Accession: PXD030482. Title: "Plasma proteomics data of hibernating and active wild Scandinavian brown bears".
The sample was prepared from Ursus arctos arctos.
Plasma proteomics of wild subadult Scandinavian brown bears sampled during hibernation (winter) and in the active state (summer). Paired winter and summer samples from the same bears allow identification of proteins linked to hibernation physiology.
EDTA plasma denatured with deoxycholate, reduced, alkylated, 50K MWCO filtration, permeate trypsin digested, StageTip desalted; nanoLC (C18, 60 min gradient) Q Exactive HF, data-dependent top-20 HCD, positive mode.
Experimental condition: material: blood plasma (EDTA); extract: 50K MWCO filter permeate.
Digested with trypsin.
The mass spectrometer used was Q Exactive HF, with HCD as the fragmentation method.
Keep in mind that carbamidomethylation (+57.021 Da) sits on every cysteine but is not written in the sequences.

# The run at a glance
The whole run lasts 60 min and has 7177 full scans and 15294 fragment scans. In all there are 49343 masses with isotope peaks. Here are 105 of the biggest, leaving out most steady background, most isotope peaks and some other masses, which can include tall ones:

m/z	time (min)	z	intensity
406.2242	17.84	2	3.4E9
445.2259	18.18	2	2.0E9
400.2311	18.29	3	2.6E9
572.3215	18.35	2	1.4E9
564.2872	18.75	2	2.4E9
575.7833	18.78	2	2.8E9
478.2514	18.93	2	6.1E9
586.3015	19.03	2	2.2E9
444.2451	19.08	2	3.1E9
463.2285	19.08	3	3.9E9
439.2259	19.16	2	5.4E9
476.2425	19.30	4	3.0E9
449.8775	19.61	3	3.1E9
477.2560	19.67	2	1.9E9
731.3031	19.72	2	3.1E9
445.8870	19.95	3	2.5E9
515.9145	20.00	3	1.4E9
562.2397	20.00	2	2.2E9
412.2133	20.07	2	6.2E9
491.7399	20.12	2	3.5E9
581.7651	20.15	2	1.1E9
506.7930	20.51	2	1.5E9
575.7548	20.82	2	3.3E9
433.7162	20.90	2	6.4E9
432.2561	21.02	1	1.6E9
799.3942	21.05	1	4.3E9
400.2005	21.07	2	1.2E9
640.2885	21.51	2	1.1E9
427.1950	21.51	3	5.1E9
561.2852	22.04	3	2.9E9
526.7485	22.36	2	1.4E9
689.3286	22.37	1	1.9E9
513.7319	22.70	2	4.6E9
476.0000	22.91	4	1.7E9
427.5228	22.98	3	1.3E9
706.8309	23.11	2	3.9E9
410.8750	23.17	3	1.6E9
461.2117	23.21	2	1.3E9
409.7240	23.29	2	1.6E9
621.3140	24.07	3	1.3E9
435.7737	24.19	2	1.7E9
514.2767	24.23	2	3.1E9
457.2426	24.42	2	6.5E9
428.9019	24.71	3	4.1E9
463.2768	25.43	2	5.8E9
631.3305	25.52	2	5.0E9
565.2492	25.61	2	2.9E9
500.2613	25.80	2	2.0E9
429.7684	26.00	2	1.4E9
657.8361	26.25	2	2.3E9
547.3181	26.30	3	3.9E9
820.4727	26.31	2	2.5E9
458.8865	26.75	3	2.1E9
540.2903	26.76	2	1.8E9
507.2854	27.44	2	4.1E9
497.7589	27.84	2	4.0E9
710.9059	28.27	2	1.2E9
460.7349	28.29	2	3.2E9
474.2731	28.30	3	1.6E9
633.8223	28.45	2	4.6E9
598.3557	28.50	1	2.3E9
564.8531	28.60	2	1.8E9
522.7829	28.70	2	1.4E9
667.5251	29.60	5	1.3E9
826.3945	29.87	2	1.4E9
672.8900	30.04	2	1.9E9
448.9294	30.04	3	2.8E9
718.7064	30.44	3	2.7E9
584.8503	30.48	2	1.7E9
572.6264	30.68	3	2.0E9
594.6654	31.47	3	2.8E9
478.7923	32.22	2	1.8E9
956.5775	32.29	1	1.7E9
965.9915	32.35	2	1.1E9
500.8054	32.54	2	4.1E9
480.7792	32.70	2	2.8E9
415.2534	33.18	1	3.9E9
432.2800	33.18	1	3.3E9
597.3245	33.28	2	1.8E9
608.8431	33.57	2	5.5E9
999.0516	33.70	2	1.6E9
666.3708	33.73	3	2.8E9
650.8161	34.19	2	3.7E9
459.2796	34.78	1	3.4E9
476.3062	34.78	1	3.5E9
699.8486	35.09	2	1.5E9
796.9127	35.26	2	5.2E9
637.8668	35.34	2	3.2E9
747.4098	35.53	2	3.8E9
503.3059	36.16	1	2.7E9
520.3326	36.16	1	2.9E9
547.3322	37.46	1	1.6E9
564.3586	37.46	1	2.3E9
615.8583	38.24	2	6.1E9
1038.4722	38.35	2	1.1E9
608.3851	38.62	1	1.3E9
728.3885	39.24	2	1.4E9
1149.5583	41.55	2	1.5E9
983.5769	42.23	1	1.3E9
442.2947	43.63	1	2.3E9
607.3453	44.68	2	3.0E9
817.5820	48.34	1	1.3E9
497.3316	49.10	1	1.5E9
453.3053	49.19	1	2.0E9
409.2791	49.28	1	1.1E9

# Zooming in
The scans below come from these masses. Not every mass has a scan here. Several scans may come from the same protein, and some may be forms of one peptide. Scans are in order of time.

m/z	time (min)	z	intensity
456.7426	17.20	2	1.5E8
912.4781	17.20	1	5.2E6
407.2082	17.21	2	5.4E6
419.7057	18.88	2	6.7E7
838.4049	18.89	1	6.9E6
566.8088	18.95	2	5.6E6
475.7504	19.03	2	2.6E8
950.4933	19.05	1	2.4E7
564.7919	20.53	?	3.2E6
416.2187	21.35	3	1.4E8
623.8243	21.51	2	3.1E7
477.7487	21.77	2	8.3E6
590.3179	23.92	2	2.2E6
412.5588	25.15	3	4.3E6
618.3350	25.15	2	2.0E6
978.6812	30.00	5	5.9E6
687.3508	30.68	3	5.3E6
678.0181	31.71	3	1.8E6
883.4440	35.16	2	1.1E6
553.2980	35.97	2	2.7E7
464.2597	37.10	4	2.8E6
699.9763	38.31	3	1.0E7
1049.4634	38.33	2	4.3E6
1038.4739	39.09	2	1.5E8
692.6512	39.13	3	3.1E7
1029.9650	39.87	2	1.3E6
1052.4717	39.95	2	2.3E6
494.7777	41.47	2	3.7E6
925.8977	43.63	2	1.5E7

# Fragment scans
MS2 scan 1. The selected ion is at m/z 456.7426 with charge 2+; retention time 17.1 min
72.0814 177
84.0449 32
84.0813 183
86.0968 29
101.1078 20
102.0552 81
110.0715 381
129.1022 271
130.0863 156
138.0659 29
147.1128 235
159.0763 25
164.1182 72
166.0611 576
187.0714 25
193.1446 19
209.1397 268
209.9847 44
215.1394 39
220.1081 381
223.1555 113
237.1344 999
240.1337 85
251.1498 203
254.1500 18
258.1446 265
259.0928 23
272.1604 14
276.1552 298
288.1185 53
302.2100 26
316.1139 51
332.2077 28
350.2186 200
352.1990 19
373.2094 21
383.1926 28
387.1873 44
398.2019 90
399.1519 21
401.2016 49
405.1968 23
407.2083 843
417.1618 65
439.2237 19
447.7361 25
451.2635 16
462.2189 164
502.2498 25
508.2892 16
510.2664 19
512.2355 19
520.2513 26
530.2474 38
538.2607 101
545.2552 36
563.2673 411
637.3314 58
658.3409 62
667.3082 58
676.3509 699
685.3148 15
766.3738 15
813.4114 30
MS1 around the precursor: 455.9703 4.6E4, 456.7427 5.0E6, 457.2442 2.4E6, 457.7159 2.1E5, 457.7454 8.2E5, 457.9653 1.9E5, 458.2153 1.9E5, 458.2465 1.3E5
Assignment: VHLTGEEK
Confidence: 99%
Source protein: Hemoglobin subunit beta (HBB, P68011, Ursus maritimus) (or a close relative)
Matched peaks:
  72.0814 Imm-V
  84.0449 Imm-E-18
  84.0813 Imm-K-17
  86.0968 Imm-L/I
  101.1078 Imm-K
  102.0552 Imm-E
  110.0715 Imm-H
  129.1022 y1-18
  130.0863 y1-17
  147.1128 y1
  159.0763 int(TG)
  187.0714 int(GE)
  209.1397 a2
  215.1394 int(LT)
  223.1555 int(HL-28)
  237.1344 b2
  251.1498 int(HL)
  254.1500 int(LTG-18)
  258.1446 y2-18
  259.0928 int(EE)
  272.1604 int(LTG)
  276.1552 y2
  288.1185 int(TGE)
  316.1139 int(GEE)
  332.2077 b3-18
  350.2186 b3
  352.1990 int(HLT)
  387.1873 y3-18
  398.2019 y7-18^2+
  401.2016 int(LTGE)
  405.1968 y3
  407.2083 y7^2+
  417.1618 int(TGEE)
  447.7361 precursor-18^2+
  451.2635 b4
  462.2189 y4
  508.2892 b5
  545.2552 y5-18
  563.2673 y5
  637.3314 b6
  658.3409 y6-18
  676.3509 y6
  766.3738 b7
  813.4114 y7

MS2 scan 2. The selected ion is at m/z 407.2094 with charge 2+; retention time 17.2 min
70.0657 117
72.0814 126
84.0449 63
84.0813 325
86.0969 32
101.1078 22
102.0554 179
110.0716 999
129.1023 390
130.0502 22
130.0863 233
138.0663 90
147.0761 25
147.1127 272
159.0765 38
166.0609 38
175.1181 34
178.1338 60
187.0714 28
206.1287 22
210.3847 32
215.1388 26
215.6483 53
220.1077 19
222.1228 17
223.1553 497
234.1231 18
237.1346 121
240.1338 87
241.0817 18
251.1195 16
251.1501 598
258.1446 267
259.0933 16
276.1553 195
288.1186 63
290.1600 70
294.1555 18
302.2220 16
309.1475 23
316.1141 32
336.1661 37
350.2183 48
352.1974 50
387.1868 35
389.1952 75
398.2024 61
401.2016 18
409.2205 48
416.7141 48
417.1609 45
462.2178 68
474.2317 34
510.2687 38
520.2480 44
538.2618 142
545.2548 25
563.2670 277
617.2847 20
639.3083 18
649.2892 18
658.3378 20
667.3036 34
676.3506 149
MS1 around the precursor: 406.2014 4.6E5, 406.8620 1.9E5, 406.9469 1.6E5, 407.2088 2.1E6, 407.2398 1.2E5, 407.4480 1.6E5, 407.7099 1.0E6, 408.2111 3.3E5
Against scan 1, the neutral mass is about 99.07 Da lighter. The two peak together, so the shorter may have broken off the longer in the ion source. Shared peaks include that scan's y1, y2, y4, y5 and y6. Shifted by that mass: scan 1's b3 to 251.1501 (b2 here), b4 to 352.1974 (b3 here), b5 to 409.2205 (b4 here), b6 to 538.2618 (b5 here), b7 to 667.3036 (b6 here).
Assignment: HLTGEEK
Confidence: 99%
Source protein: Hemoglobin subunit beta (HBB, P68011, Ursus maritimus) (or a close relative)
Matched peaks:
  84.0449 Imm-E-18
  84.0813 Imm-K-17
  86.0969 Imm-L/I
  101.1078 Imm-K
  102.0554 Imm-E
  110.0716 Imm-H
  129.1023 y1-18
  130.0863 y1-17
  147.1127 y1
  159.0765 int(TG)
  187.0714 int(GE)
  215.1388 int(LT)
  223.1553 a2
  241.0817 int(EE-18)
  251.1501 b2
  258.1446 y2-18
  259.0933 int(EE)
  276.1553 y2
  288.1186 int(TGE)
  316.1141 int(GEE)
  352.1974 b3
  387.1868 y3-18
  398.2024 precursor-18^2+
  401.2016 int(LTGE)
  409.2205 b4
  417.1609 int(TGEE)
  462.2178 y4
  510.2687 a5
  520.2480 b5-18
  538.2618 b5
  545.2548 y5-18
  563.2670 y5
  639.3083 a6
  649.2892 b6-18
  658.3378 y6-18
  667.3036 b6
  676.3506 y6

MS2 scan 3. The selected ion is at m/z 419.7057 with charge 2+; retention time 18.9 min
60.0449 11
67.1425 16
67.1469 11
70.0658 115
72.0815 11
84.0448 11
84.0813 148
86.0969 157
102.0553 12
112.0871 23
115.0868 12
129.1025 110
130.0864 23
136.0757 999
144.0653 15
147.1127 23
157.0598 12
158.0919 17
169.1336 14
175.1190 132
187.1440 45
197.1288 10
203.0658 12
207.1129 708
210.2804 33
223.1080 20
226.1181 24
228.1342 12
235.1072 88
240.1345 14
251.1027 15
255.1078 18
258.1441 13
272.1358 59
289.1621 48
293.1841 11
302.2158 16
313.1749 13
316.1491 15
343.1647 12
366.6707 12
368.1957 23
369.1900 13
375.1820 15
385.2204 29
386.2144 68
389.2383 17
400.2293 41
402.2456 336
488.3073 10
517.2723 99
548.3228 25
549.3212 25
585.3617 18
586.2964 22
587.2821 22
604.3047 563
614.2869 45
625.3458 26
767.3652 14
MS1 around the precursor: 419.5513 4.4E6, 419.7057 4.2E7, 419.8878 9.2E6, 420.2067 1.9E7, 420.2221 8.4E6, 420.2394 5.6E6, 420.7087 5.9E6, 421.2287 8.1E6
Assignment: AYSDLNR
Confidence: 99%
Source protein: Pentraxin family member (APCS, A0A452RBJ4, Ursus americanus)
Matched peaks:
  60.0449 Imm-S
  86.0969 Imm-L/I
  112.0871 Imm-R-17
  136.0757 Imm-Y
  158.0919 y1-17
  175.1190 y1
  203.0658 int(SD)
  207.1129 a2
  223.1080 int(YS-28)
  228.1342 int(LN)
  235.1072 b2
  251.1027 int(YS)
  272.1358 y2-17
  289.1621 y2
  316.1491 int(SDL)
  375.1820 y6-18^2+
  385.2204 y3-17
  402.2456 y3
  517.2723 y4
  586.2964 y5-18
  587.2821 y5-17
  604.3047 y5
  767.3652 y6

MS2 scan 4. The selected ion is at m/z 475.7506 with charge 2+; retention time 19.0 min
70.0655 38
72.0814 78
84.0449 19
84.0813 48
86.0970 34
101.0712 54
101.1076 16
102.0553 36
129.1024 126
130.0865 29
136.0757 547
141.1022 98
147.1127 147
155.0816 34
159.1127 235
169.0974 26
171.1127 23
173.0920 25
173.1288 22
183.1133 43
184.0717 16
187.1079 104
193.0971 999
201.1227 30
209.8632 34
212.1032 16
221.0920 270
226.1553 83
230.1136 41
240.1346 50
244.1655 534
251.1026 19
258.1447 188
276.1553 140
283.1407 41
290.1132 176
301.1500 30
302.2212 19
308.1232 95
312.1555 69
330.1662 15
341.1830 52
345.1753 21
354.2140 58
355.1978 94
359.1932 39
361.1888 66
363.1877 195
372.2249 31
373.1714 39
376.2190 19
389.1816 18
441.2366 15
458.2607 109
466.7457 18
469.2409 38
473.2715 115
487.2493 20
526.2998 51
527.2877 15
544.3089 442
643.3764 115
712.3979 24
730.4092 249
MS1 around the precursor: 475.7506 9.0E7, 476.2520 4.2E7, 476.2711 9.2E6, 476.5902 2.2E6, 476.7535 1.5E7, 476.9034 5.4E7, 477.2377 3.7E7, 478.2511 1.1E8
Assignment: GYSVATQPK
Confidence: 99%
Source protein: Pentraxin family member (APCS, A0A452RBJ4, Ursus americanus)
Matched peaks:
  70.0655 Imm-P
  72.0814 Imm-V
  84.0449 Imm-Q-17
  84.0813 Imm-K-17
  101.0712 Imm-Q
  101.1076 Imm-K
  129.1024 y1-18
  130.0865 y1-17
  136.0757 Imm-Y
  147.1127 y1
  155.0816 int(AT-18)
  159.1127 int(SV-28)
  169.0974 int(SV-18)
  171.1127 int(VA)
  173.0920 int(AT)
  187.1079 int(SV)
  193.0971 a2
  212.1032 int(TQ-18)
  221.0920 b2
  226.1553 y2-18
  230.1136 int(TQ)
  240.1346 int(SVA-18)
  244.1655 y2
  251.1026 int(YS)
  258.1447 int(SVA)
  283.1407 int(ATQ-18)
  290.1132 b3-18
  301.1500 int(ATQ)
  308.1232 b3
  354.2140 y3-18
  355.1978 y3-17
  359.1932 int(SVAT)
  372.2249 y3
  389.1816 b4-18
  466.7457 precursor-18^2+
  473.2715 y4
  526.2998 y5-18
  527.2877 y5-17
  544.3089 y5
  643.3764 y6
  712.3979 y7-18
  730.4092 y7

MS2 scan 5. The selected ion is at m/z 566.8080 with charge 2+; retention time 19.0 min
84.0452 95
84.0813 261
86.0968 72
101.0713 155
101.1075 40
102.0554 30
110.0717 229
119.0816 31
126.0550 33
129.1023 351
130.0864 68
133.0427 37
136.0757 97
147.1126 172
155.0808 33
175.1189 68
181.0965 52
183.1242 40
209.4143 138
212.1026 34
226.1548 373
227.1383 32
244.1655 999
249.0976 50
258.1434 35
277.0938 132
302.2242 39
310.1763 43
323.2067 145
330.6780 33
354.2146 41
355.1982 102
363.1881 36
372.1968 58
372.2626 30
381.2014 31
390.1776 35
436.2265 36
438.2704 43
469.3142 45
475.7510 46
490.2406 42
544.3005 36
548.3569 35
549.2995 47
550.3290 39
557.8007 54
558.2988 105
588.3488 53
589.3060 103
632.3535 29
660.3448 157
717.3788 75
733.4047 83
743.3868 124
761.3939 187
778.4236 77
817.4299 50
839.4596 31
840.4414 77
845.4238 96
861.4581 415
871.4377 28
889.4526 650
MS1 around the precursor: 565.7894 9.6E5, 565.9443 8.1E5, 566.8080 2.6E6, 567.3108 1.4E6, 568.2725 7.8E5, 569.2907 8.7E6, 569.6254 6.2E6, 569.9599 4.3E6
Against scan 4, the neutral mass is about 182.11 Da heavier. The peaks in common include that scan's y1 and y2. Shifted by that mass: that scan's b3 to 490.2406 (b4 here).
Assignment: [Delta:H(2)C(2)]-RGYSVATQPK
Confidence: 70%
Source protein: Pentraxin family member (APCS, A0A452RBJ4, Ursus americanus), if the peptide is right
Matched peaks:
  84.0452 Imm-Q-17
  84.0813 Imm-K-17
  101.0713 Imm-Q
  101.1075 Imm-K
  129.1023 y1-18
  130.0864 y1-17
  136.0757 Imm-Y
  147.1126 y1
  183.1242 b1
  226.1548 y2-18
  227.1383 y2-17
  244.1655 y2
  258.1434 int(SVA)
  330.6780 b6^2+
  354.2146 y3-18
  355.1982 y3-17
  372.1968 b7-18^2+
  381.2014 b7^2+
  436.2265 b8-18^2+
  475.7510 y9^2+
  490.2406 b4
  557.8007 precursor-18^2+
  558.2988 precursor-17^2+
  589.3060 b5
  632.3535 a6
  660.3448 b6
  743.3868 b7-18
  761.3939 b7
  861.4581 a8
  871.4377 b8-18
  889.4526 b8

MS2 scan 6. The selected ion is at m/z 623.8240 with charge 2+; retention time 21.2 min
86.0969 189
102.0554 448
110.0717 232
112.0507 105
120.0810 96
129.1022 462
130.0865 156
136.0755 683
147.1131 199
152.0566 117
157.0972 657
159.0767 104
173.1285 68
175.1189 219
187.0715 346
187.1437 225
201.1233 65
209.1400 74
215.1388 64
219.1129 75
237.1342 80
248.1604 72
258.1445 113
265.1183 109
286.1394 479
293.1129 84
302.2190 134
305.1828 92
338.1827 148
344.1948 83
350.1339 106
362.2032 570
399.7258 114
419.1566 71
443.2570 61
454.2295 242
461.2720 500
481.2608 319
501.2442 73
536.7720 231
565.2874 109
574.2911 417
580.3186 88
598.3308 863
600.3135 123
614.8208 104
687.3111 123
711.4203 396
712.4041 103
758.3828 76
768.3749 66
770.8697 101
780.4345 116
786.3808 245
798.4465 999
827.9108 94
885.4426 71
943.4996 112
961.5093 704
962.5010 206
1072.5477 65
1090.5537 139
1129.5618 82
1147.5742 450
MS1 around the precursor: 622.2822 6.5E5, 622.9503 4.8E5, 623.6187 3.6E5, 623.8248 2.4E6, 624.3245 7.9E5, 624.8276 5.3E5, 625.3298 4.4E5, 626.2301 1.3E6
Assignment: VGEYSLHVGGTK
Confidence: 99%
Source protein: Pentraxin family member (APCS, A0A452RBJ4, Ursus americanus)
Matched peaks:
  86.0969 Imm-L/I
  102.0554 Imm-E
  110.0717 Imm-H
  129.1022 a2
  130.0865 y1-17
  136.0755 Imm-Y
  147.1131 y1
  157.0972 b2
  159.0767 int(GT)
  173.1285 int(SL-28)
  187.0715 int(GE)
  201.1233 int(SL)
  209.1400 int(HV-28)
  237.1342 int(HV)
  248.1604 y2
  258.1445 a3
  265.1183 int(EY-28)
  286.1394 b3
  293.1129 int(EY)
  305.1828 y3
  338.1827 int(SLH)
  344.1948 y4-18
  350.1339 int(GEY)
  362.2032 y4
  399.7258 y8^2+
  443.2570 y5-18
  461.2720 y5
  481.2608 y9^2+
  501.2442 int(YSLH)
  536.7720 y10-18^2+
  565.2874 y11-18^2+
  574.2911 y11^2+
  580.3186 y6-18
  598.3308 y6
  614.8208 precursor-18^2+
  711.4203 y7
  758.3828 a7
  768.3749 b7-18
  780.4345 y8-18
  786.3808 b7
  798.4465 y8
  885.4426 b8
  943.4996 y9-18
  961.5093 y9
  1072.5477 y10-18
  1090.5537 y10
  1129.5618 y11-18
  1147.5742 y11

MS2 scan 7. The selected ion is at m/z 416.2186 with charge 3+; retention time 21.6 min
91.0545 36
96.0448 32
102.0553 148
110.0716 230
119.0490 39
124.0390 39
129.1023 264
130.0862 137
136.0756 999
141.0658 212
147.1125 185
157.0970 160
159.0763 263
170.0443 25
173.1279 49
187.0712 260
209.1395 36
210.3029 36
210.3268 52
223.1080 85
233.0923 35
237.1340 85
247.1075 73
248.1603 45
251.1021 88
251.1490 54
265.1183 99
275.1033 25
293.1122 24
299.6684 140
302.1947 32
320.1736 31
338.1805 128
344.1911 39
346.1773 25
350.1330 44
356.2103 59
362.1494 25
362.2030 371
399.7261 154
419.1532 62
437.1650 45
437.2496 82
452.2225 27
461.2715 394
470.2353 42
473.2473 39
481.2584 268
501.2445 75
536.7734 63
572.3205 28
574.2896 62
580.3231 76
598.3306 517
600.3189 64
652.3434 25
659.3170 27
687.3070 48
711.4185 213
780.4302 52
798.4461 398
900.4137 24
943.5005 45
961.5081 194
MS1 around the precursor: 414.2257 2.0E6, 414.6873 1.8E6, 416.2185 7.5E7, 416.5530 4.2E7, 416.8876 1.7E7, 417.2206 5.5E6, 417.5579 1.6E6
The same neutral mass as scan 6, in a different charge state and at about the same time. Shared peaks include scan 6's y5, y6, y7, y8, y8^2+, y9, y9^2+ and y11^2+.
Assignment: VGEYSLHVGGTK
Confidence: 99%
Source protein: Pentraxin family member (APCS, A0A452RBJ4, Ursus americanus)
Matched peaks:
  102.0553 Imm-E
  110.0716 Imm-H
  129.1023 a2
  130.0862 y1-17
  136.0756 Imm-Y
  141.0658 int(GT-18)
  147.1125 y1
  157.0970 b2
  159.0763 int(GT)
  187.0712 int(GE)
  209.1395 int(HV-28)
  223.1080 int(YS-28)
  233.0923 int(YS-18)
  237.1340 int(HV)
  248.1603 y2
  251.1021 int(YS)
  251.1490 int(LH)
  265.1183 int(EY-28)
  275.1033 int(EY-18)
  293.1122 int(EY)
  299.6684 y6^2+
  320.1736 int(SLH-18)
  338.1805 int(SLH)
  344.1911 y4-18
  350.1330 int(GEY)
  356.2103 y7^2+
  362.2030 y4
  399.7261 y8^2+
  437.1650 int(GEYS)
  437.2496 int(SLHV)
  461.2715 y5
  481.2584 y9^2+
  501.2445 int(YSLH)
  536.7734 y10-18^2+
  574.2896 y11^2+
  580.3231 y6-18
  598.3306 y6
  711.4185 y7
  780.4302 y8-18
  798.4461 y8
  943.5005 y9-18
  961.5081 y9

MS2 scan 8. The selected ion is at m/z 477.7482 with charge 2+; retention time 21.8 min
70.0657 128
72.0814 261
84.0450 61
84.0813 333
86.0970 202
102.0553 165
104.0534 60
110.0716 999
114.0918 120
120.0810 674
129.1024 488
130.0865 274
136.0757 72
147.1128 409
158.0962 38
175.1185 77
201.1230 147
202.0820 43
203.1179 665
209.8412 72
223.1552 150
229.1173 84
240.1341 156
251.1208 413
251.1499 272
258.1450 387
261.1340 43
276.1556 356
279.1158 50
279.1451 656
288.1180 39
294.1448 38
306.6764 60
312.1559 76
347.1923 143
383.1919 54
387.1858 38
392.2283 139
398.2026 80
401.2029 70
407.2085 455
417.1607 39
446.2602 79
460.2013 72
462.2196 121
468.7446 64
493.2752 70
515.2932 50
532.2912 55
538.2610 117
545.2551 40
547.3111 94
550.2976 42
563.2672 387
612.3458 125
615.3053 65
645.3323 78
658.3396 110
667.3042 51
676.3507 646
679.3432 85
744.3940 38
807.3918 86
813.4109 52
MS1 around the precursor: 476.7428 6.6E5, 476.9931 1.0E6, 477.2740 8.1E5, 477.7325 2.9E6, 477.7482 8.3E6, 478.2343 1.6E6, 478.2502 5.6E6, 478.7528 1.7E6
Compared with scan 1, the neutral mass is about 42.01 Da heavier. Recurring here: that scan's y1, y2, y4, y5, y6, y7 and y7^2+. Moved by the same mass: scan 1's b2 to 279.1451, b3 to 392.2283, b4 to 493.2752, b5 to 550.2976, b6 to 679.3432.
Assignment: [Acetyl]-VHLTGEEK
Confidence: 99%
Source protein: Hemoglobin subunit beta (HBB, P68011, Ursus maritimus) (or a close relative)
Matched peaks:
  72.0814 Imm-V
  84.0450 Imm-E-18
  84.0813 Imm-K-17
  86.0970 Imm-L/I
  102.0553 Imm-E
  110.0716 Imm-H
  114.0918 a1
  129.1024 y1-18
  130.0865 y1-17
  147.1128 y1
  251.1499 a2
  258.1450 y2-18
  261.1340 b2-18
  276.1556 y2
  279.1451 b2
  288.1180 int(TGE)
  387.1858 y3-18
  392.2283 b3
  398.2026 y7-18^2+
  401.2029 int(LTGE)
  407.2085 y7^2+
  417.1607 int(TGEE)
  462.2196 y4
  468.7446 precursor-18^2+
  493.2752 b4
  532.2912 b5-18
  545.2551 y5-18
  550.2976 b5
  563.2672 y5
  658.3396 y6-18
  676.3507 y6
  679.3432 b6
  813.4109 y7
Likely co-fragmented peptide: FMETVAEK (2+, m/z 477.73): b2 279.1158, y3 347.1923, y4 446.2602, y5 547.3111, y7 807.3918

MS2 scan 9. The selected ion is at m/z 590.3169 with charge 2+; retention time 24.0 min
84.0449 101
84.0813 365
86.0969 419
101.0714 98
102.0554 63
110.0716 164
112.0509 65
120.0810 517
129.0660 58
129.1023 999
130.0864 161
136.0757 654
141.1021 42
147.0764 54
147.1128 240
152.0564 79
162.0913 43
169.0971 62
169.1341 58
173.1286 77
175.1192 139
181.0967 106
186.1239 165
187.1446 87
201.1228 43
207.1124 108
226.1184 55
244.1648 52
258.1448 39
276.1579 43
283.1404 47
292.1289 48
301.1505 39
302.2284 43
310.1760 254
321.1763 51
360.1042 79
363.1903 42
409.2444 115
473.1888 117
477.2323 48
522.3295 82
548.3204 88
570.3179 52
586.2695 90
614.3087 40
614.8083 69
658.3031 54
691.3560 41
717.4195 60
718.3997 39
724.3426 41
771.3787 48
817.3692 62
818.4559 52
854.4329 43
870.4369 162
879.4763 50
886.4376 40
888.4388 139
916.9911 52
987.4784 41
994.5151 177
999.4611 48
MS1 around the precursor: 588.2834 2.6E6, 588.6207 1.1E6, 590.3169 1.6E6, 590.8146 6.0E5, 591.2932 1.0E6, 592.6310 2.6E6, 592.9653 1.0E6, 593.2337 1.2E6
Assignment: GKDN[Deamidated]EILVYK
Confidence: 95%
Source protein: Pentraxin family member (APCS, A0A452RBJ4, Ursus americanus)
Matched peaks:
  84.0449 Imm-E-18
  84.0813 Imm-K-17
  86.0969 Imm-L/I
  102.0554 Imm-E
  129.1023 y1-18
  130.0864 y1-17
  136.0757 Imm-Y
  147.1128 y1
  169.0971 b2-17
  186.1239 b2
  283.1404 b3-18
  301.1505 b3
  310.1760 y2
  360.1042 int(DN[Deamidated]E)
  409.2444 y3
  473.1888 int(DN[Deamidated]EI)
  522.3295 y4
  658.3031 b6
  879.4763 y7
  994.5151 y8

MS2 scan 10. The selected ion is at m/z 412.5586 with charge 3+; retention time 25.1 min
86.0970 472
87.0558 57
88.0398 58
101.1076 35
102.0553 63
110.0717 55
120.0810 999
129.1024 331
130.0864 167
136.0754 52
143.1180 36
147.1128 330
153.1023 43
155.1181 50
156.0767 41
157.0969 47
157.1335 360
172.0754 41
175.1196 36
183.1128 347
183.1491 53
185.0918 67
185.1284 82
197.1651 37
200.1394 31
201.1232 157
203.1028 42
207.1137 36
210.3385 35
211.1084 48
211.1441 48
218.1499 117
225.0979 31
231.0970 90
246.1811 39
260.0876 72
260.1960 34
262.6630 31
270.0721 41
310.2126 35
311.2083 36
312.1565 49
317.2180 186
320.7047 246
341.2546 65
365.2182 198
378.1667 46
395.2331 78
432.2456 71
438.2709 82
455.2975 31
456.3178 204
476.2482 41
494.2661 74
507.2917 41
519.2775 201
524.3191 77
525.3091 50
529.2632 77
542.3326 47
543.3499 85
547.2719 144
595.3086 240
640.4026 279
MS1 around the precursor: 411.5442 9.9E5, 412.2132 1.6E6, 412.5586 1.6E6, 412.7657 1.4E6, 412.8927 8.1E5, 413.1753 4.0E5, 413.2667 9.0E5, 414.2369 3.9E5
Assignment: KVLNSFS[Formyl]DGLK
Confidence: 90%
Source protein: Hemoglobin subunit beta (HBB, P68011, Ursus maritimus) (or a close relative)
Matched peaks:
  86.0970 Imm-L/I
  87.0558 Imm-N
  88.0398 Imm-D
  101.1076 a1
  120.0810 Imm-F
  129.1024 y1-18
  130.0864 y1-17
  147.1128 y1
  211.1441 b2-17
  260.1960 y2
  262.6630 b5-18^2+
  317.2180 y3
  341.2546 b3
  432.2456 y4
  438.2709 b4-17
  455.2975 b4
  524.3191 b5-18
  529.2632 y5-18
  542.3326 b5
  547.2719 y5

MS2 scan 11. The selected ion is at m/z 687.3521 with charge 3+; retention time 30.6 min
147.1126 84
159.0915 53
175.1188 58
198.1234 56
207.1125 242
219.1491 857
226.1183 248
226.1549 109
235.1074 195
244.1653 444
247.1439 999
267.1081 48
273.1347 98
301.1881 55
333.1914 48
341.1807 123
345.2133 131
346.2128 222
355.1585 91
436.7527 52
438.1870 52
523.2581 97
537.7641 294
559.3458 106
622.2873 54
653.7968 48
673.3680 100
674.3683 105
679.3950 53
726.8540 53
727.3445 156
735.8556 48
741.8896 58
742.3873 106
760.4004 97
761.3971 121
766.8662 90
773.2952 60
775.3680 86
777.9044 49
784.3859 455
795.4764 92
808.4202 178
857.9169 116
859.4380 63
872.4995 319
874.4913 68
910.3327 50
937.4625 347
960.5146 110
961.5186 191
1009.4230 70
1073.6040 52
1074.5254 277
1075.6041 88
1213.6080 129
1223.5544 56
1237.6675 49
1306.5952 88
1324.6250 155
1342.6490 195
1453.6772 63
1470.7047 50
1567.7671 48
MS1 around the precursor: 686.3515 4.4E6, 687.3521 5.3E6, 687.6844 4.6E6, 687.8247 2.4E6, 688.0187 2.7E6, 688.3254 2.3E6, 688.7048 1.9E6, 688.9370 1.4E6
Assignment: VFVFPQESS[Formyl]TDHVTLTPK
Confidence: 35%
Other contenders: VFVFPQES[Formyl]STDHVTLTPK (prob. 35%); VFVFPQESST[Formyl]DHVTLTPK (prob. 15%)
These differ only in where the modification sits.
Source protein: Pentraxin family member (APCS, A0A452RBJ4, Ursus americanus)
Matched peaks, taking the likeliest candidate:
  147.1126 y1
  198.1234 int(PQ-28)
  219.1491 a2
  226.1183 int(PQ)
  226.1549 y2-18
  244.1653 y2
  247.1439 b2
  345.2133 y3
  346.2128 b3
  355.1585 int(PQE)
  559.3458 y5
  726.8540 y13-18^2+
  727.3445 y13-17^2+
  735.8556 y13^2+
  784.3859 y14^2+
  795.4764 y7
  857.9169 y15^2+
  1213.6080 y11
  1342.6490 y12
  1453.6772 y13-17
  1470.7047 y13
  1567.7671 y14

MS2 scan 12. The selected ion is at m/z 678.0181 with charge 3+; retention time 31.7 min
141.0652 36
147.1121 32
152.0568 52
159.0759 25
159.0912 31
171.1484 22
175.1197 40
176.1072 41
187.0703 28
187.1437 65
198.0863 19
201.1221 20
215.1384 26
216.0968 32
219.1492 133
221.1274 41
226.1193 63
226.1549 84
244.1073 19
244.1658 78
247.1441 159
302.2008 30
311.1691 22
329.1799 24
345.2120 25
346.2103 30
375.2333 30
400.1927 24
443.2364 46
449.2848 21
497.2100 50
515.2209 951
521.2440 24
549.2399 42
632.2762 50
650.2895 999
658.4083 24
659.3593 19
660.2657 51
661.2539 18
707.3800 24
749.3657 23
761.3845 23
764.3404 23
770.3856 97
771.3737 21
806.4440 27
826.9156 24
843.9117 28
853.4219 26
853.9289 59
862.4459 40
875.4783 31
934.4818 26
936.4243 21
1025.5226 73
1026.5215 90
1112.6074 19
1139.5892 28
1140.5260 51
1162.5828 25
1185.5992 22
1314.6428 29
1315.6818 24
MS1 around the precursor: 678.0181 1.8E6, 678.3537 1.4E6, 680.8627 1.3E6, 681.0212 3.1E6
Assignment: VFVFPQESSTDHVTLTPK
Confidence: 99%
Source protein: Pentraxin family member (APCS, A0A452RBJ4, Ursus americanus)
Matched peaks:
  147.1121 y1
  219.1492 a2
  226.1549 y2-18
  244.1658 y2
  247.1441 b2
  345.2120 y3
  346.2103 b3
  658.4083 y6
  761.3845 y14-18^2+
  770.3856 y14^2+
  843.9117 y15^2+
  934.4818 b8
  1185.5992 y11
  1314.6428 y12

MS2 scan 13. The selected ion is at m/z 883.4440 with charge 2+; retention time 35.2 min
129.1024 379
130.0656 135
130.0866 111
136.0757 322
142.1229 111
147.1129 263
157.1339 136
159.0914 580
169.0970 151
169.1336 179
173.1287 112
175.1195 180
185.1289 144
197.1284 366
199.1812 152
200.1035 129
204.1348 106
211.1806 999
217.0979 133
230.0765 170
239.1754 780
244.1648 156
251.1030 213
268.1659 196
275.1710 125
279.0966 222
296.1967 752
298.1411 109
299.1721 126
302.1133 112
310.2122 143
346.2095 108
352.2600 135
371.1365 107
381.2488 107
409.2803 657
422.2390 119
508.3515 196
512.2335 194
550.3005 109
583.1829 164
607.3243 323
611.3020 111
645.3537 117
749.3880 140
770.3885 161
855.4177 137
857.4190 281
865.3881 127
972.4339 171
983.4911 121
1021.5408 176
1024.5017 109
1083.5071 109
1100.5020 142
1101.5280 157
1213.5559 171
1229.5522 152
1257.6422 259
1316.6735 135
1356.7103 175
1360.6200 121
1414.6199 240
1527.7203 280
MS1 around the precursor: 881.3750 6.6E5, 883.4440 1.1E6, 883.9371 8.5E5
Assignment: [Delta:H(2)C(2)]-IVLGQEQDSYGGAFQK
Confidence: 85%
Source protein: Pentraxin family member (APCS, A0A452RBJ4, Ursus americanus)
Matched peaks:
  129.1024 y1-18
  130.0866 y1-17
  136.0757 Imm-Y
  147.1129 y1
  211.1806 a2
  239.1754 b2
  275.1710 y2
  299.1721 int(LGQ)
  352.2600 b3
  409.2803 b4
  422.2390 y3
  550.3005 y5
  607.3243 y6
  770.3885 y7
  857.4190 y8
  972.4339 y9
  1100.5020 y10
  1229.5522 y11
  1414.6199 y13
  1527.7203 y14

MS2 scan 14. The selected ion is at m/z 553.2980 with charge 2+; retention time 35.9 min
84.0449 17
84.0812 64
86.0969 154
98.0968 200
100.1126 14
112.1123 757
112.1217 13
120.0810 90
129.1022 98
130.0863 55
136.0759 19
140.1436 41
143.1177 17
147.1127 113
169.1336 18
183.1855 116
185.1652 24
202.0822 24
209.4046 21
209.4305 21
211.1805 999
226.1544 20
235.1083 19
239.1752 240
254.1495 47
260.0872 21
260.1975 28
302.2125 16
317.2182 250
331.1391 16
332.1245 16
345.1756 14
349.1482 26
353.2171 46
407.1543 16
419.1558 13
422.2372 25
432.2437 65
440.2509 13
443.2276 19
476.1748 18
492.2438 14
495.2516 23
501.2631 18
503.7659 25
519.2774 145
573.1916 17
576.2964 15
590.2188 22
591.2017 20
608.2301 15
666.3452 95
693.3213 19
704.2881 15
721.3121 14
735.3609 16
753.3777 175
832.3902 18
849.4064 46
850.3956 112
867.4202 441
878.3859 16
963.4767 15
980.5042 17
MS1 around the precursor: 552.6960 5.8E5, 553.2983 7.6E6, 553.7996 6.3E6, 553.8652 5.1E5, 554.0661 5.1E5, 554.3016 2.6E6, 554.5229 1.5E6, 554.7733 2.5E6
Against scan 10, the neutral mass is about 130.07 Da lighter. Shared peaks include that scan's y1, y2, y3 and y4.
Assignment: [Delta:H(2)C(2)]-VLNSFSDGLK
Confidence: 80%
Source protein: Hemoglobin subunit beta (HBB, P68011, Ursus maritimus) (or a close relative), if the peptide is right
Matched peaks:
  84.0812 Imm-K-17
  86.0969 Imm-L/I
  98.0968 a1
  120.0810 Imm-F
  129.1022 y1-18
  130.0863 y1-17
  147.1127 y1
  202.0822 int(NS)
  211.1805 a2
  235.1083 int(SF)
  239.1752 b2
  260.0872 int(SDG)
  260.1975 y2
  317.2182 y3
  331.1391 int(NSF-18)
  349.1482 int(NSF)
  353.2171 b3
  407.1543 int(FSDG)
  422.2372 b4-18
  432.2437 y4
  440.2509 b4
  501.2631 y5-18
  519.2774 y5
  666.3452 y6
  735.3609 y7-18
  753.3777 y7
  849.4064 y8-18
  850.3956 y8-17
  867.4202 y8
  963.4767 y9-17
  980.5042 y9

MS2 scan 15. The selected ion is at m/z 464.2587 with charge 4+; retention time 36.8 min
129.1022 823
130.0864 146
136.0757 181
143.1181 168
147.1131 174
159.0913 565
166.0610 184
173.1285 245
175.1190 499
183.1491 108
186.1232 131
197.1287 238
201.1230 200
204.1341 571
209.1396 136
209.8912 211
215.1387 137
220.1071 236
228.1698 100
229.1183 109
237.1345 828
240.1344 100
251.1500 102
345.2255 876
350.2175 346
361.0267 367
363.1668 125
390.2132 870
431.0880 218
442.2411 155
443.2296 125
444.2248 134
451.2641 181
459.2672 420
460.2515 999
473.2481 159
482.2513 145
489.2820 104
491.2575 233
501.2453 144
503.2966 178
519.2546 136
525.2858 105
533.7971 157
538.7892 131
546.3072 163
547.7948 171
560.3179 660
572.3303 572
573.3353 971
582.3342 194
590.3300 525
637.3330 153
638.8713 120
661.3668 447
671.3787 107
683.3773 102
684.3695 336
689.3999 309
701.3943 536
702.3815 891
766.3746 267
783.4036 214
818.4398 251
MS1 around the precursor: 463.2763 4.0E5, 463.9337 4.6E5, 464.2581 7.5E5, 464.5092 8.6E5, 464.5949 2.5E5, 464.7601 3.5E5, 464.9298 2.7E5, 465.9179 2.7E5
Compared with scan 1, the neutral mass is about 941.54 Da heavier. Recurring here: that scan's b2, b3, b4, b6, b7 and y1.
Assignment: VHLTGEEKSLVTGLWGK
Confidence: 99%
Source protein: Hemoglobin subunit beta (HBB, P68011, Ursus maritimus) (or a close relative)
Matched peaks:
  129.1022 y1-18
  130.0864 y1-17
  147.1131 y1
  159.0913 Imm-W
  186.1232 y2-18
  204.1341 y2
  209.1396 a2
  237.1345 b2
  350.2175 b3
  390.2132 y3
  451.2641 b4
  482.2513 b9-18^2+
  491.2575 b9^2+
  503.2966 y4
  538.7892 b10-18^2+
  547.7948 b10^2+
  560.3179 y5
  637.3330 b6
  661.3668 y6
  702.3815 y13^2+
  766.3746 b7

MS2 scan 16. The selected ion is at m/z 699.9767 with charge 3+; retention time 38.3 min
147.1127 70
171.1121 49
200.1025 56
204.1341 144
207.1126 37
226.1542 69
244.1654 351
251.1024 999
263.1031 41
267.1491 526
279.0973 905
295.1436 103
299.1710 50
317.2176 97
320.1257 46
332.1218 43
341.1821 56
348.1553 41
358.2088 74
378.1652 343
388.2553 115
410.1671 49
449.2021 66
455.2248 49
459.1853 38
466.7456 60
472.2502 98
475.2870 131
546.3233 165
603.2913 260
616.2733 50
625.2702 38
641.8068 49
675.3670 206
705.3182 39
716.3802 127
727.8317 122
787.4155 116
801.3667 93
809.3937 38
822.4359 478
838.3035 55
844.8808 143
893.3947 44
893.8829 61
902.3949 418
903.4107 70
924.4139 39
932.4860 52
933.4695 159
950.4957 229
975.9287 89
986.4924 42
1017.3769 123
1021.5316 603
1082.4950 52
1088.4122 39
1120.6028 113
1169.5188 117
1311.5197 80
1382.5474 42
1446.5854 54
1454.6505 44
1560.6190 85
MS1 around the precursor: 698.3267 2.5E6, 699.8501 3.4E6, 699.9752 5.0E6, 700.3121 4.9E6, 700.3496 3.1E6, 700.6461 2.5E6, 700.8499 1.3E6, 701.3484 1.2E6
Assignment: FFDSFGDLSSADAIMNNPK with a sodium ion in place of a proton (+21.982 Da) (unlocalised)
Confidence: 90%
Source protein: Hemoglobin subunit beta (HBB, P68011, Ursus maritimus) (or a close relative)
Matched peaks:
  147.1127 y1
  226.1542 y2-18
  244.1654 y2
  267.1491 a2
  295.1436 b2
  320.1257 int(FGD)
  341.1821 y3-17
  358.2088 y3
  410.1671 b3
  455.2248 y4-17
  472.2502 y4
  603.2913 y5
  641.8068 y12^2+
  716.3802 y6
  727.8317 y14^2+
  787.4155 y7
  801.3667 y15^2+
  844.8808 y16^2+
  893.3947 y17-18^2+
  893.8829 y17-17^2+
  902.3949 y17^2+
  924.4139 y8
  975.9287 y18^2+
  1082.4950 y10
  1169.5188 y11
  1311.5197 b12
  1382.5474 b13
  1454.6505 y14

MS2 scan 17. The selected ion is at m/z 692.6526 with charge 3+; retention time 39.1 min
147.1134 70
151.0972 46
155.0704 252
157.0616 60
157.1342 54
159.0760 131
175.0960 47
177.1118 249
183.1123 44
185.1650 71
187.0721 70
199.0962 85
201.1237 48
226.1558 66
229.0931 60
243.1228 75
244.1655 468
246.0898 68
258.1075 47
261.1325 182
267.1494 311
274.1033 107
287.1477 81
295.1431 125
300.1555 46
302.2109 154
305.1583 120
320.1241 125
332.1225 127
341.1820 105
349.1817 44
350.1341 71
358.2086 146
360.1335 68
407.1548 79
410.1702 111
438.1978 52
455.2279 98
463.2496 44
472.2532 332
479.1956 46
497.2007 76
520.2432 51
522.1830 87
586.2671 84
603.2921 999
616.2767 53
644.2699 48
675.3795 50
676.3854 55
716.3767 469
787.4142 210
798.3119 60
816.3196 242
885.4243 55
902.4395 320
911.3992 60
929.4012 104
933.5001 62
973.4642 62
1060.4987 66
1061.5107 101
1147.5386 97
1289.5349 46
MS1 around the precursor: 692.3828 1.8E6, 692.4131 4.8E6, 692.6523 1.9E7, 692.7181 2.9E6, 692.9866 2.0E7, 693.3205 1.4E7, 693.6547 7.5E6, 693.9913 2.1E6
Relative to scan 16, this peptide measures about 21.97 Da lighter. The peaks in common include that scan's b3, y1, y2, y3, y4, y5, y6 and y7. Moved by the same mass: scan 16's b12 to 1289.5349, y8 to 902.4395, y10 to 1060.4987, y11 to 1147.5386.
Assignment: FFDSFGDLSSADAIMNNPK
Confidence: 99%
Source protein: Hemoglobin subunit beta (HBB, P68011, Ursus maritimus) (or a close relative)
Matched peaks:
  147.1134 y1
  159.0760 int(SA)
  183.1123 int(LS-18)
  187.0721 int(AD)
  201.1237 int(LS)
  226.1558 y2-18
  229.0931 int(NN)
  244.1655 y2
  246.0898 int(MN)
  258.1075 int(ADA)
  267.1494 a2
  274.1033 int(SAD)
  295.1431 b2
  300.1555 int(DAI)
  320.1241 int(FGD)
  332.1225 int(FDS-18)
  341.1820 y3-17
  350.1341 int(FDS)
  358.2086 y3
  360.1335 int(MNN)
  407.1548 int(DSFG)
  410.1702 b3
  455.2279 y4-17
  472.2532 y4
  479.1956 b4-18
  497.2007 b4
  586.2671 y5-17
  603.2921 y5
  616.2767 a5
  644.2699 b5
  716.3767 y6
  787.4142 y7
  798.3119 b7-18
  816.3196 b7
  885.4243 y8-17
  902.4395 y8
  911.3992 b8-18
  929.4012 b8
  973.4642 y9
  1060.4987 y10
  1147.5386 y11
  1289.5349 b12

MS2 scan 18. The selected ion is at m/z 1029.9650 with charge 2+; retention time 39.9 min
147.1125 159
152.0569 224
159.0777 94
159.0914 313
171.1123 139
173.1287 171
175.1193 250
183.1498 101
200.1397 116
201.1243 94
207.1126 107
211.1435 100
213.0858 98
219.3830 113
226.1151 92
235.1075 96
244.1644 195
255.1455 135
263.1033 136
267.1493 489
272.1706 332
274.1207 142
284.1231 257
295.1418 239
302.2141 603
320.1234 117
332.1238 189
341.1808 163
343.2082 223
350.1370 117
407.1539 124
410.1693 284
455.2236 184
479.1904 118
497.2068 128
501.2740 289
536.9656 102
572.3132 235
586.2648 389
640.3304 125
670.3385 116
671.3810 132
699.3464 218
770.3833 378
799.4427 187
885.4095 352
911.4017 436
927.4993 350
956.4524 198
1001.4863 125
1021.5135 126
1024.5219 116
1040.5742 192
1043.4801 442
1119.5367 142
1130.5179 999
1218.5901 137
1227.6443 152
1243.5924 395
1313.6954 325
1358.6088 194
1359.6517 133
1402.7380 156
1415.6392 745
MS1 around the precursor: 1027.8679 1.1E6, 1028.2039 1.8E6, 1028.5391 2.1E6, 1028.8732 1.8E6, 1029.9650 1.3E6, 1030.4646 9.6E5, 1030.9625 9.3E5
Assignment: FFDSFGDLSSADAIMNN[Ammonia-loss]PK
Confidence: 30%
Other contenders: FFDSFGDLSSADAIMN[Ammonia-loss]NPK (prob. 10%)
These differ only in where the modification sits.
Source protein: Hemoglobin subunit beta (HBB, P68011, Ursus maritimus) (or a close relative), if the peptide is right
Matched peaks, taking the likeliest candidate:
  147.1125 y1
  159.0777 int(SA)
  173.1287 int(LS-28)
  201.1243 int(LS)
  207.1126 int(SF-28)
  235.1075 int(SF)
  244.1644 y2
  263.1033 int(FD)
  267.1493 a2
  295.1418 b2
  320.1234 int(FGD)
  341.1808 y3
  407.1539 int(DSFG)
  410.1693 b3
  455.2236 y4
  479.1904 b4-18
  586.2648 y5
  699.3464 y6
  770.3833 y7
  885.4095 y8
  956.4524 y9
  1043.4801 y10
  1130.5179 y11
  1243.5924 y12
  1358.6088 y13
  1415.6392 y14

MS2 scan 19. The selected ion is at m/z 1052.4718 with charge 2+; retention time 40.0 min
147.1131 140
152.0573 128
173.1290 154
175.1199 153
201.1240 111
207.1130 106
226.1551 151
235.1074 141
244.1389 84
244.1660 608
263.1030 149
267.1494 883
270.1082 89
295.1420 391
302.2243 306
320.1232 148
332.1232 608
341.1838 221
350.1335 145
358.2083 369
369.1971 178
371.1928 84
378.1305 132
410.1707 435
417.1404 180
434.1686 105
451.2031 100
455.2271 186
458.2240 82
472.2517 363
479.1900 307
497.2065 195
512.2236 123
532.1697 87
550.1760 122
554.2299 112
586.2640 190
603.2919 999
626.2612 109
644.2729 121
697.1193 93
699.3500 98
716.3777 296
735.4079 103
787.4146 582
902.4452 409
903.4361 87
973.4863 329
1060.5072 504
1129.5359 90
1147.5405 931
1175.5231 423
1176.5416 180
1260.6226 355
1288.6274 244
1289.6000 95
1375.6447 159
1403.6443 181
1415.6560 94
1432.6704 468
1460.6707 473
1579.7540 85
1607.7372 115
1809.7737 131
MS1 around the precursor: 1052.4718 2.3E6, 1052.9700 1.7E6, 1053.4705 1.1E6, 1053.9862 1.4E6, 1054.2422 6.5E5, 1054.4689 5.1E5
Assignment: FFDSFGDLS[Formyl]SADAIMNNPK
Confidence: 45%
Source protein: Hemoglobin subunit beta (HBB, P68011, Ursus maritimus) (or a close relative), if the peptide is right
Matched peaks:
  147.1131 y1
  207.1130 int(SF-28)
  226.1551 y2-18
  235.1074 int(SF)
  244.1660 y2
  263.1030 int(FD)
  267.1494 a2
  295.1420 b2
  320.1232 int(FGD)
  332.1232 int(FDS-18)
  341.1838 y3-17
  350.1335 int(FDS)
  358.2083 y3
  371.1928 int(ADAI)
  410.1707 b3
  455.2271 y4-17
  472.2517 y4
  479.1900 b4-18
  497.2065 b4
  586.2640 y5-17
  603.2919 y5
  626.2612 b5-18
  644.2729 b5
  699.3500 y6-17
  716.3777 y6
  787.4146 y7
  902.4452 y8
  973.4863 y9
  1060.5072 y10
  1288.6274 y12
  1403.6443 y13
  1460.6707 y14
  1607.7372 y15

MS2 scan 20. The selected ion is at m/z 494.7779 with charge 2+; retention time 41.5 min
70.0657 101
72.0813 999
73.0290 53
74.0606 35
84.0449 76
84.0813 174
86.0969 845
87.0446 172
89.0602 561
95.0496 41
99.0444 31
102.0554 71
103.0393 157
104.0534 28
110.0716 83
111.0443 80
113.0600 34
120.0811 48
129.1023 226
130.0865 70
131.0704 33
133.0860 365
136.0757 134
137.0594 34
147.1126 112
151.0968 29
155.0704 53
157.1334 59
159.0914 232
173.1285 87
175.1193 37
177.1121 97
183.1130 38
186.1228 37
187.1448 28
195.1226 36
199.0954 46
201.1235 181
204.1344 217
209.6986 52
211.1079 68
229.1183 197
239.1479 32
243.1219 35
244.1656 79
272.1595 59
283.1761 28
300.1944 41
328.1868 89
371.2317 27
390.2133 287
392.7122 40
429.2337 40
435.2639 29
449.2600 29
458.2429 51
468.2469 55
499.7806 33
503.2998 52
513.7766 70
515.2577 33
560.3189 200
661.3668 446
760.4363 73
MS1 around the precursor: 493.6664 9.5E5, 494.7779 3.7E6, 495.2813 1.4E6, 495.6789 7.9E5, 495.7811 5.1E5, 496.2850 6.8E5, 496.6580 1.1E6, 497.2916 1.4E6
Relative to scan 15, the neutral mass is about 865.46 Da lighter. The peaks in common include that scan's y1, y2, y3, y4, y5 and y6.
Assignment: [Formyl]-SLVTGLWGK
Confidence: 75%
Other contenders: S[Formyl]LVTGLWGK (prob. 10%)
These differ only in where the modification sits.
Source protein: Hemoglobin subunit beta (HBB, P68011, Ursus maritimus) (or a close relative)
Matched peaks, taking the likeliest candidate:
  72.0813 Imm-V
  74.0606 Imm-T
  84.0813 Imm-K-17
  86.0969 Imm-L/I
  129.1023 y1-18
  130.0865 y1-17
  147.1126 y1
  159.0914 Imm-W
  186.1228 y2-18
  201.1235 a2
  204.1344 y2
  211.1079 b2-18
  229.1183 b2
  272.1595 int(TGL)
  300.1944 a3
  328.1868 b3
  371.2317 int(LVTG)
  390.2133 y3
  429.2337 b4
  458.2429 int(TGLW)
  468.2469 b5-18
  503.2998 y4
  560.3189 y5
  661.3668 y6
  760.4363 y7

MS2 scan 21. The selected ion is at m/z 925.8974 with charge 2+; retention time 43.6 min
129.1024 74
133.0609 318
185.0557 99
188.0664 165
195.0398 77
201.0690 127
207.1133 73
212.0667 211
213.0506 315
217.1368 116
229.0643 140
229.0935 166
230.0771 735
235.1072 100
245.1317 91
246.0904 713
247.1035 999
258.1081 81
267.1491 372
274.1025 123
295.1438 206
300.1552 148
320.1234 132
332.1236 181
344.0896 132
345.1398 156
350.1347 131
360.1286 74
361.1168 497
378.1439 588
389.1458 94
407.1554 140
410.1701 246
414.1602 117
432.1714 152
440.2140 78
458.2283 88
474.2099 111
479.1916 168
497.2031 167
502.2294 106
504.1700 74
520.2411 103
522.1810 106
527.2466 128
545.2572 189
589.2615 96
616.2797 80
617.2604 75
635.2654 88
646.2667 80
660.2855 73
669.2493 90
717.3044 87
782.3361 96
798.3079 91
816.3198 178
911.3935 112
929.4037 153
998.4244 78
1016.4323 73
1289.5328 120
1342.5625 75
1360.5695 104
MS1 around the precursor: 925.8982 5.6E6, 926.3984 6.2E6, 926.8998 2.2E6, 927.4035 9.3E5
Compared with scan 17, this peptide measures about 225.16 Da lighter. Recurring here: that scan's b2, b3, b4, b7, b8 and b12. Shifted by that mass: that scan's y4 to 247.1035 (y2 here), y5 to 378.1439 (y3 here).
Assignment: FFDSFGDLSSADAIMNN
Confidence: 99%
Source protein: Hemoglobin subunit beta (HBB, P68011, Ursus maritimus) (or a close relative)
Matched peaks:
  133.0609 y1
  207.1133 int(SF-28)
  217.1368 int(IM-28)
  229.0935 y2-18
  230.0771 y2-17
  235.1072 int(SF)
  245.1317 int(IM)
  246.0904 int(MN)
  247.1035 y2
  258.1081 int(ADA)
  267.1491 a2
  274.1025 int(SAD)
  295.1438 b2
  300.1552 int(DAI)
  320.1234 int(FGD)
  332.1236 int(FDS-18)
  345.1398 int(SADA)
  350.1347 int(FDS)
  361.1168 y3-17
  378.1439 y3
  407.1554 int(DSFG)
  410.1701 b3
  479.1916 b4-18
  497.2031 b4
  798.3079 b7-18
  816.3198 b7
  911.3935 b8-18
  929.4037 b8
  998.4244 b9-18
  1016.4323 b9
  1289.5328 b12
  1342.5625 b13-18
  1360.5695 b13

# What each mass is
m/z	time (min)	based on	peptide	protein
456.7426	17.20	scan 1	VHLTGEEK	HBB (or a close relative)
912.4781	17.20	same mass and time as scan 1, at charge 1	VHLTGEEK	HBB (or a close relative)
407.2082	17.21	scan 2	HLTGEEK	HBB (or a close relative)
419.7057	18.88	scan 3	AYSDLNR	APCS
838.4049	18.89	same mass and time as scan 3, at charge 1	AYSDLNR	APCS
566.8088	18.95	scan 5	[Delta:H(2)C(2)]-RGYSVATQPK (uncertain)	APCS, if the peptide is right
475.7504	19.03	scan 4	GYSVATQPK	APCS
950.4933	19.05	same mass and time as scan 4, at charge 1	GYSVATQPK	APCS
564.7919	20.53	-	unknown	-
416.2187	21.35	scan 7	VGEYSLHVGGTK	APCS
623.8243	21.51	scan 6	VGEYSLHVGGTK	APCS
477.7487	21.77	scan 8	[Acetyl]-VHLTGEEK	HBB (or a close relative)
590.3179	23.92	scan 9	GKDN[Deamidated]EILVYK	APCS
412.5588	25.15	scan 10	KVLNSFS[Formyl]DGLK	HBB (or a close relative)
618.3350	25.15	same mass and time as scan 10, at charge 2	KVLNSFS[Formyl]DGLK	HBB (or a close relative)
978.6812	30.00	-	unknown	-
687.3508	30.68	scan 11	VFVFPQESS[Formyl]TDHVTLTPK (site uncertain)	APCS
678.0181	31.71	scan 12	VFVFPQESSTDHVTLTPK	APCS
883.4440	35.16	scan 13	[Delta:H(2)C(2)]-IVLGQEQDSYGGAFQK	APCS
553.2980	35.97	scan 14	[Delta:H(2)C(2)]-VLNSFSDGLK (uncertain)	HBB (or a close relative), if the peptide is right
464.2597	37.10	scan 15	VHLTGEEKSLVTGLWGK	HBB (or a close relative)
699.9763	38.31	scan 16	FFDSFGDLSSADAIMNNPK with a sodium ion in place of a proton (+21.982 Da); the site is not settled	HBB (or a close relative)
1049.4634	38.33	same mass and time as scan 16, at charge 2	FFDSFGDLSSADAIMNNPK with a sodium ion in place of a proton (+21.982 Da); the site is not settled	HBB (or a close relative)
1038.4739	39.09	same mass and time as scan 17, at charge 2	FFDSFGDLSSADAIMNNPK	HBB (or a close relative)
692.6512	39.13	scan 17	FFDSFGDLSSADAIMNNPK	HBB (or a close relative)
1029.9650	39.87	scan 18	FFDSFGDLSSADAIMNN[Ammonia-loss]PK (only a guess)	HBB (or a close relative), if the peptide is right
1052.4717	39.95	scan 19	FFDSFGDLS[Formyl]SADAIMNNPK (only a guess)	HBB (or a close relative), if the peptide is right
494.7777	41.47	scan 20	[Formyl]-SLVTGLWGK (site uncertain)	HBB (or a close relative)
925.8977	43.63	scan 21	FFDSFGDLSSADAIMNN	HBB (or a close relative)

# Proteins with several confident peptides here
- Scans 1, 2, 8, 10, 15, 16, 17, 20 and 21: 7 peptides of Hemoglobin subunit beta (HBB, P68011, Ursus maritimus). These scans cover residues 1-17, 41-59 and 66-76 of its 146 residues. Scans 14, 18 and 19 may belong here too.
- Scans 3, 4, 6, 7, 9, 11, 12 and 13: 6 peptides of Pentraxin family member (APCS, A0A452RBJ4, Ursus americanus). These scans cover residues 27-44, 58-64, 75-84, 87-98 and 141-165 of its 224 residues. Scan 5 may belong here too.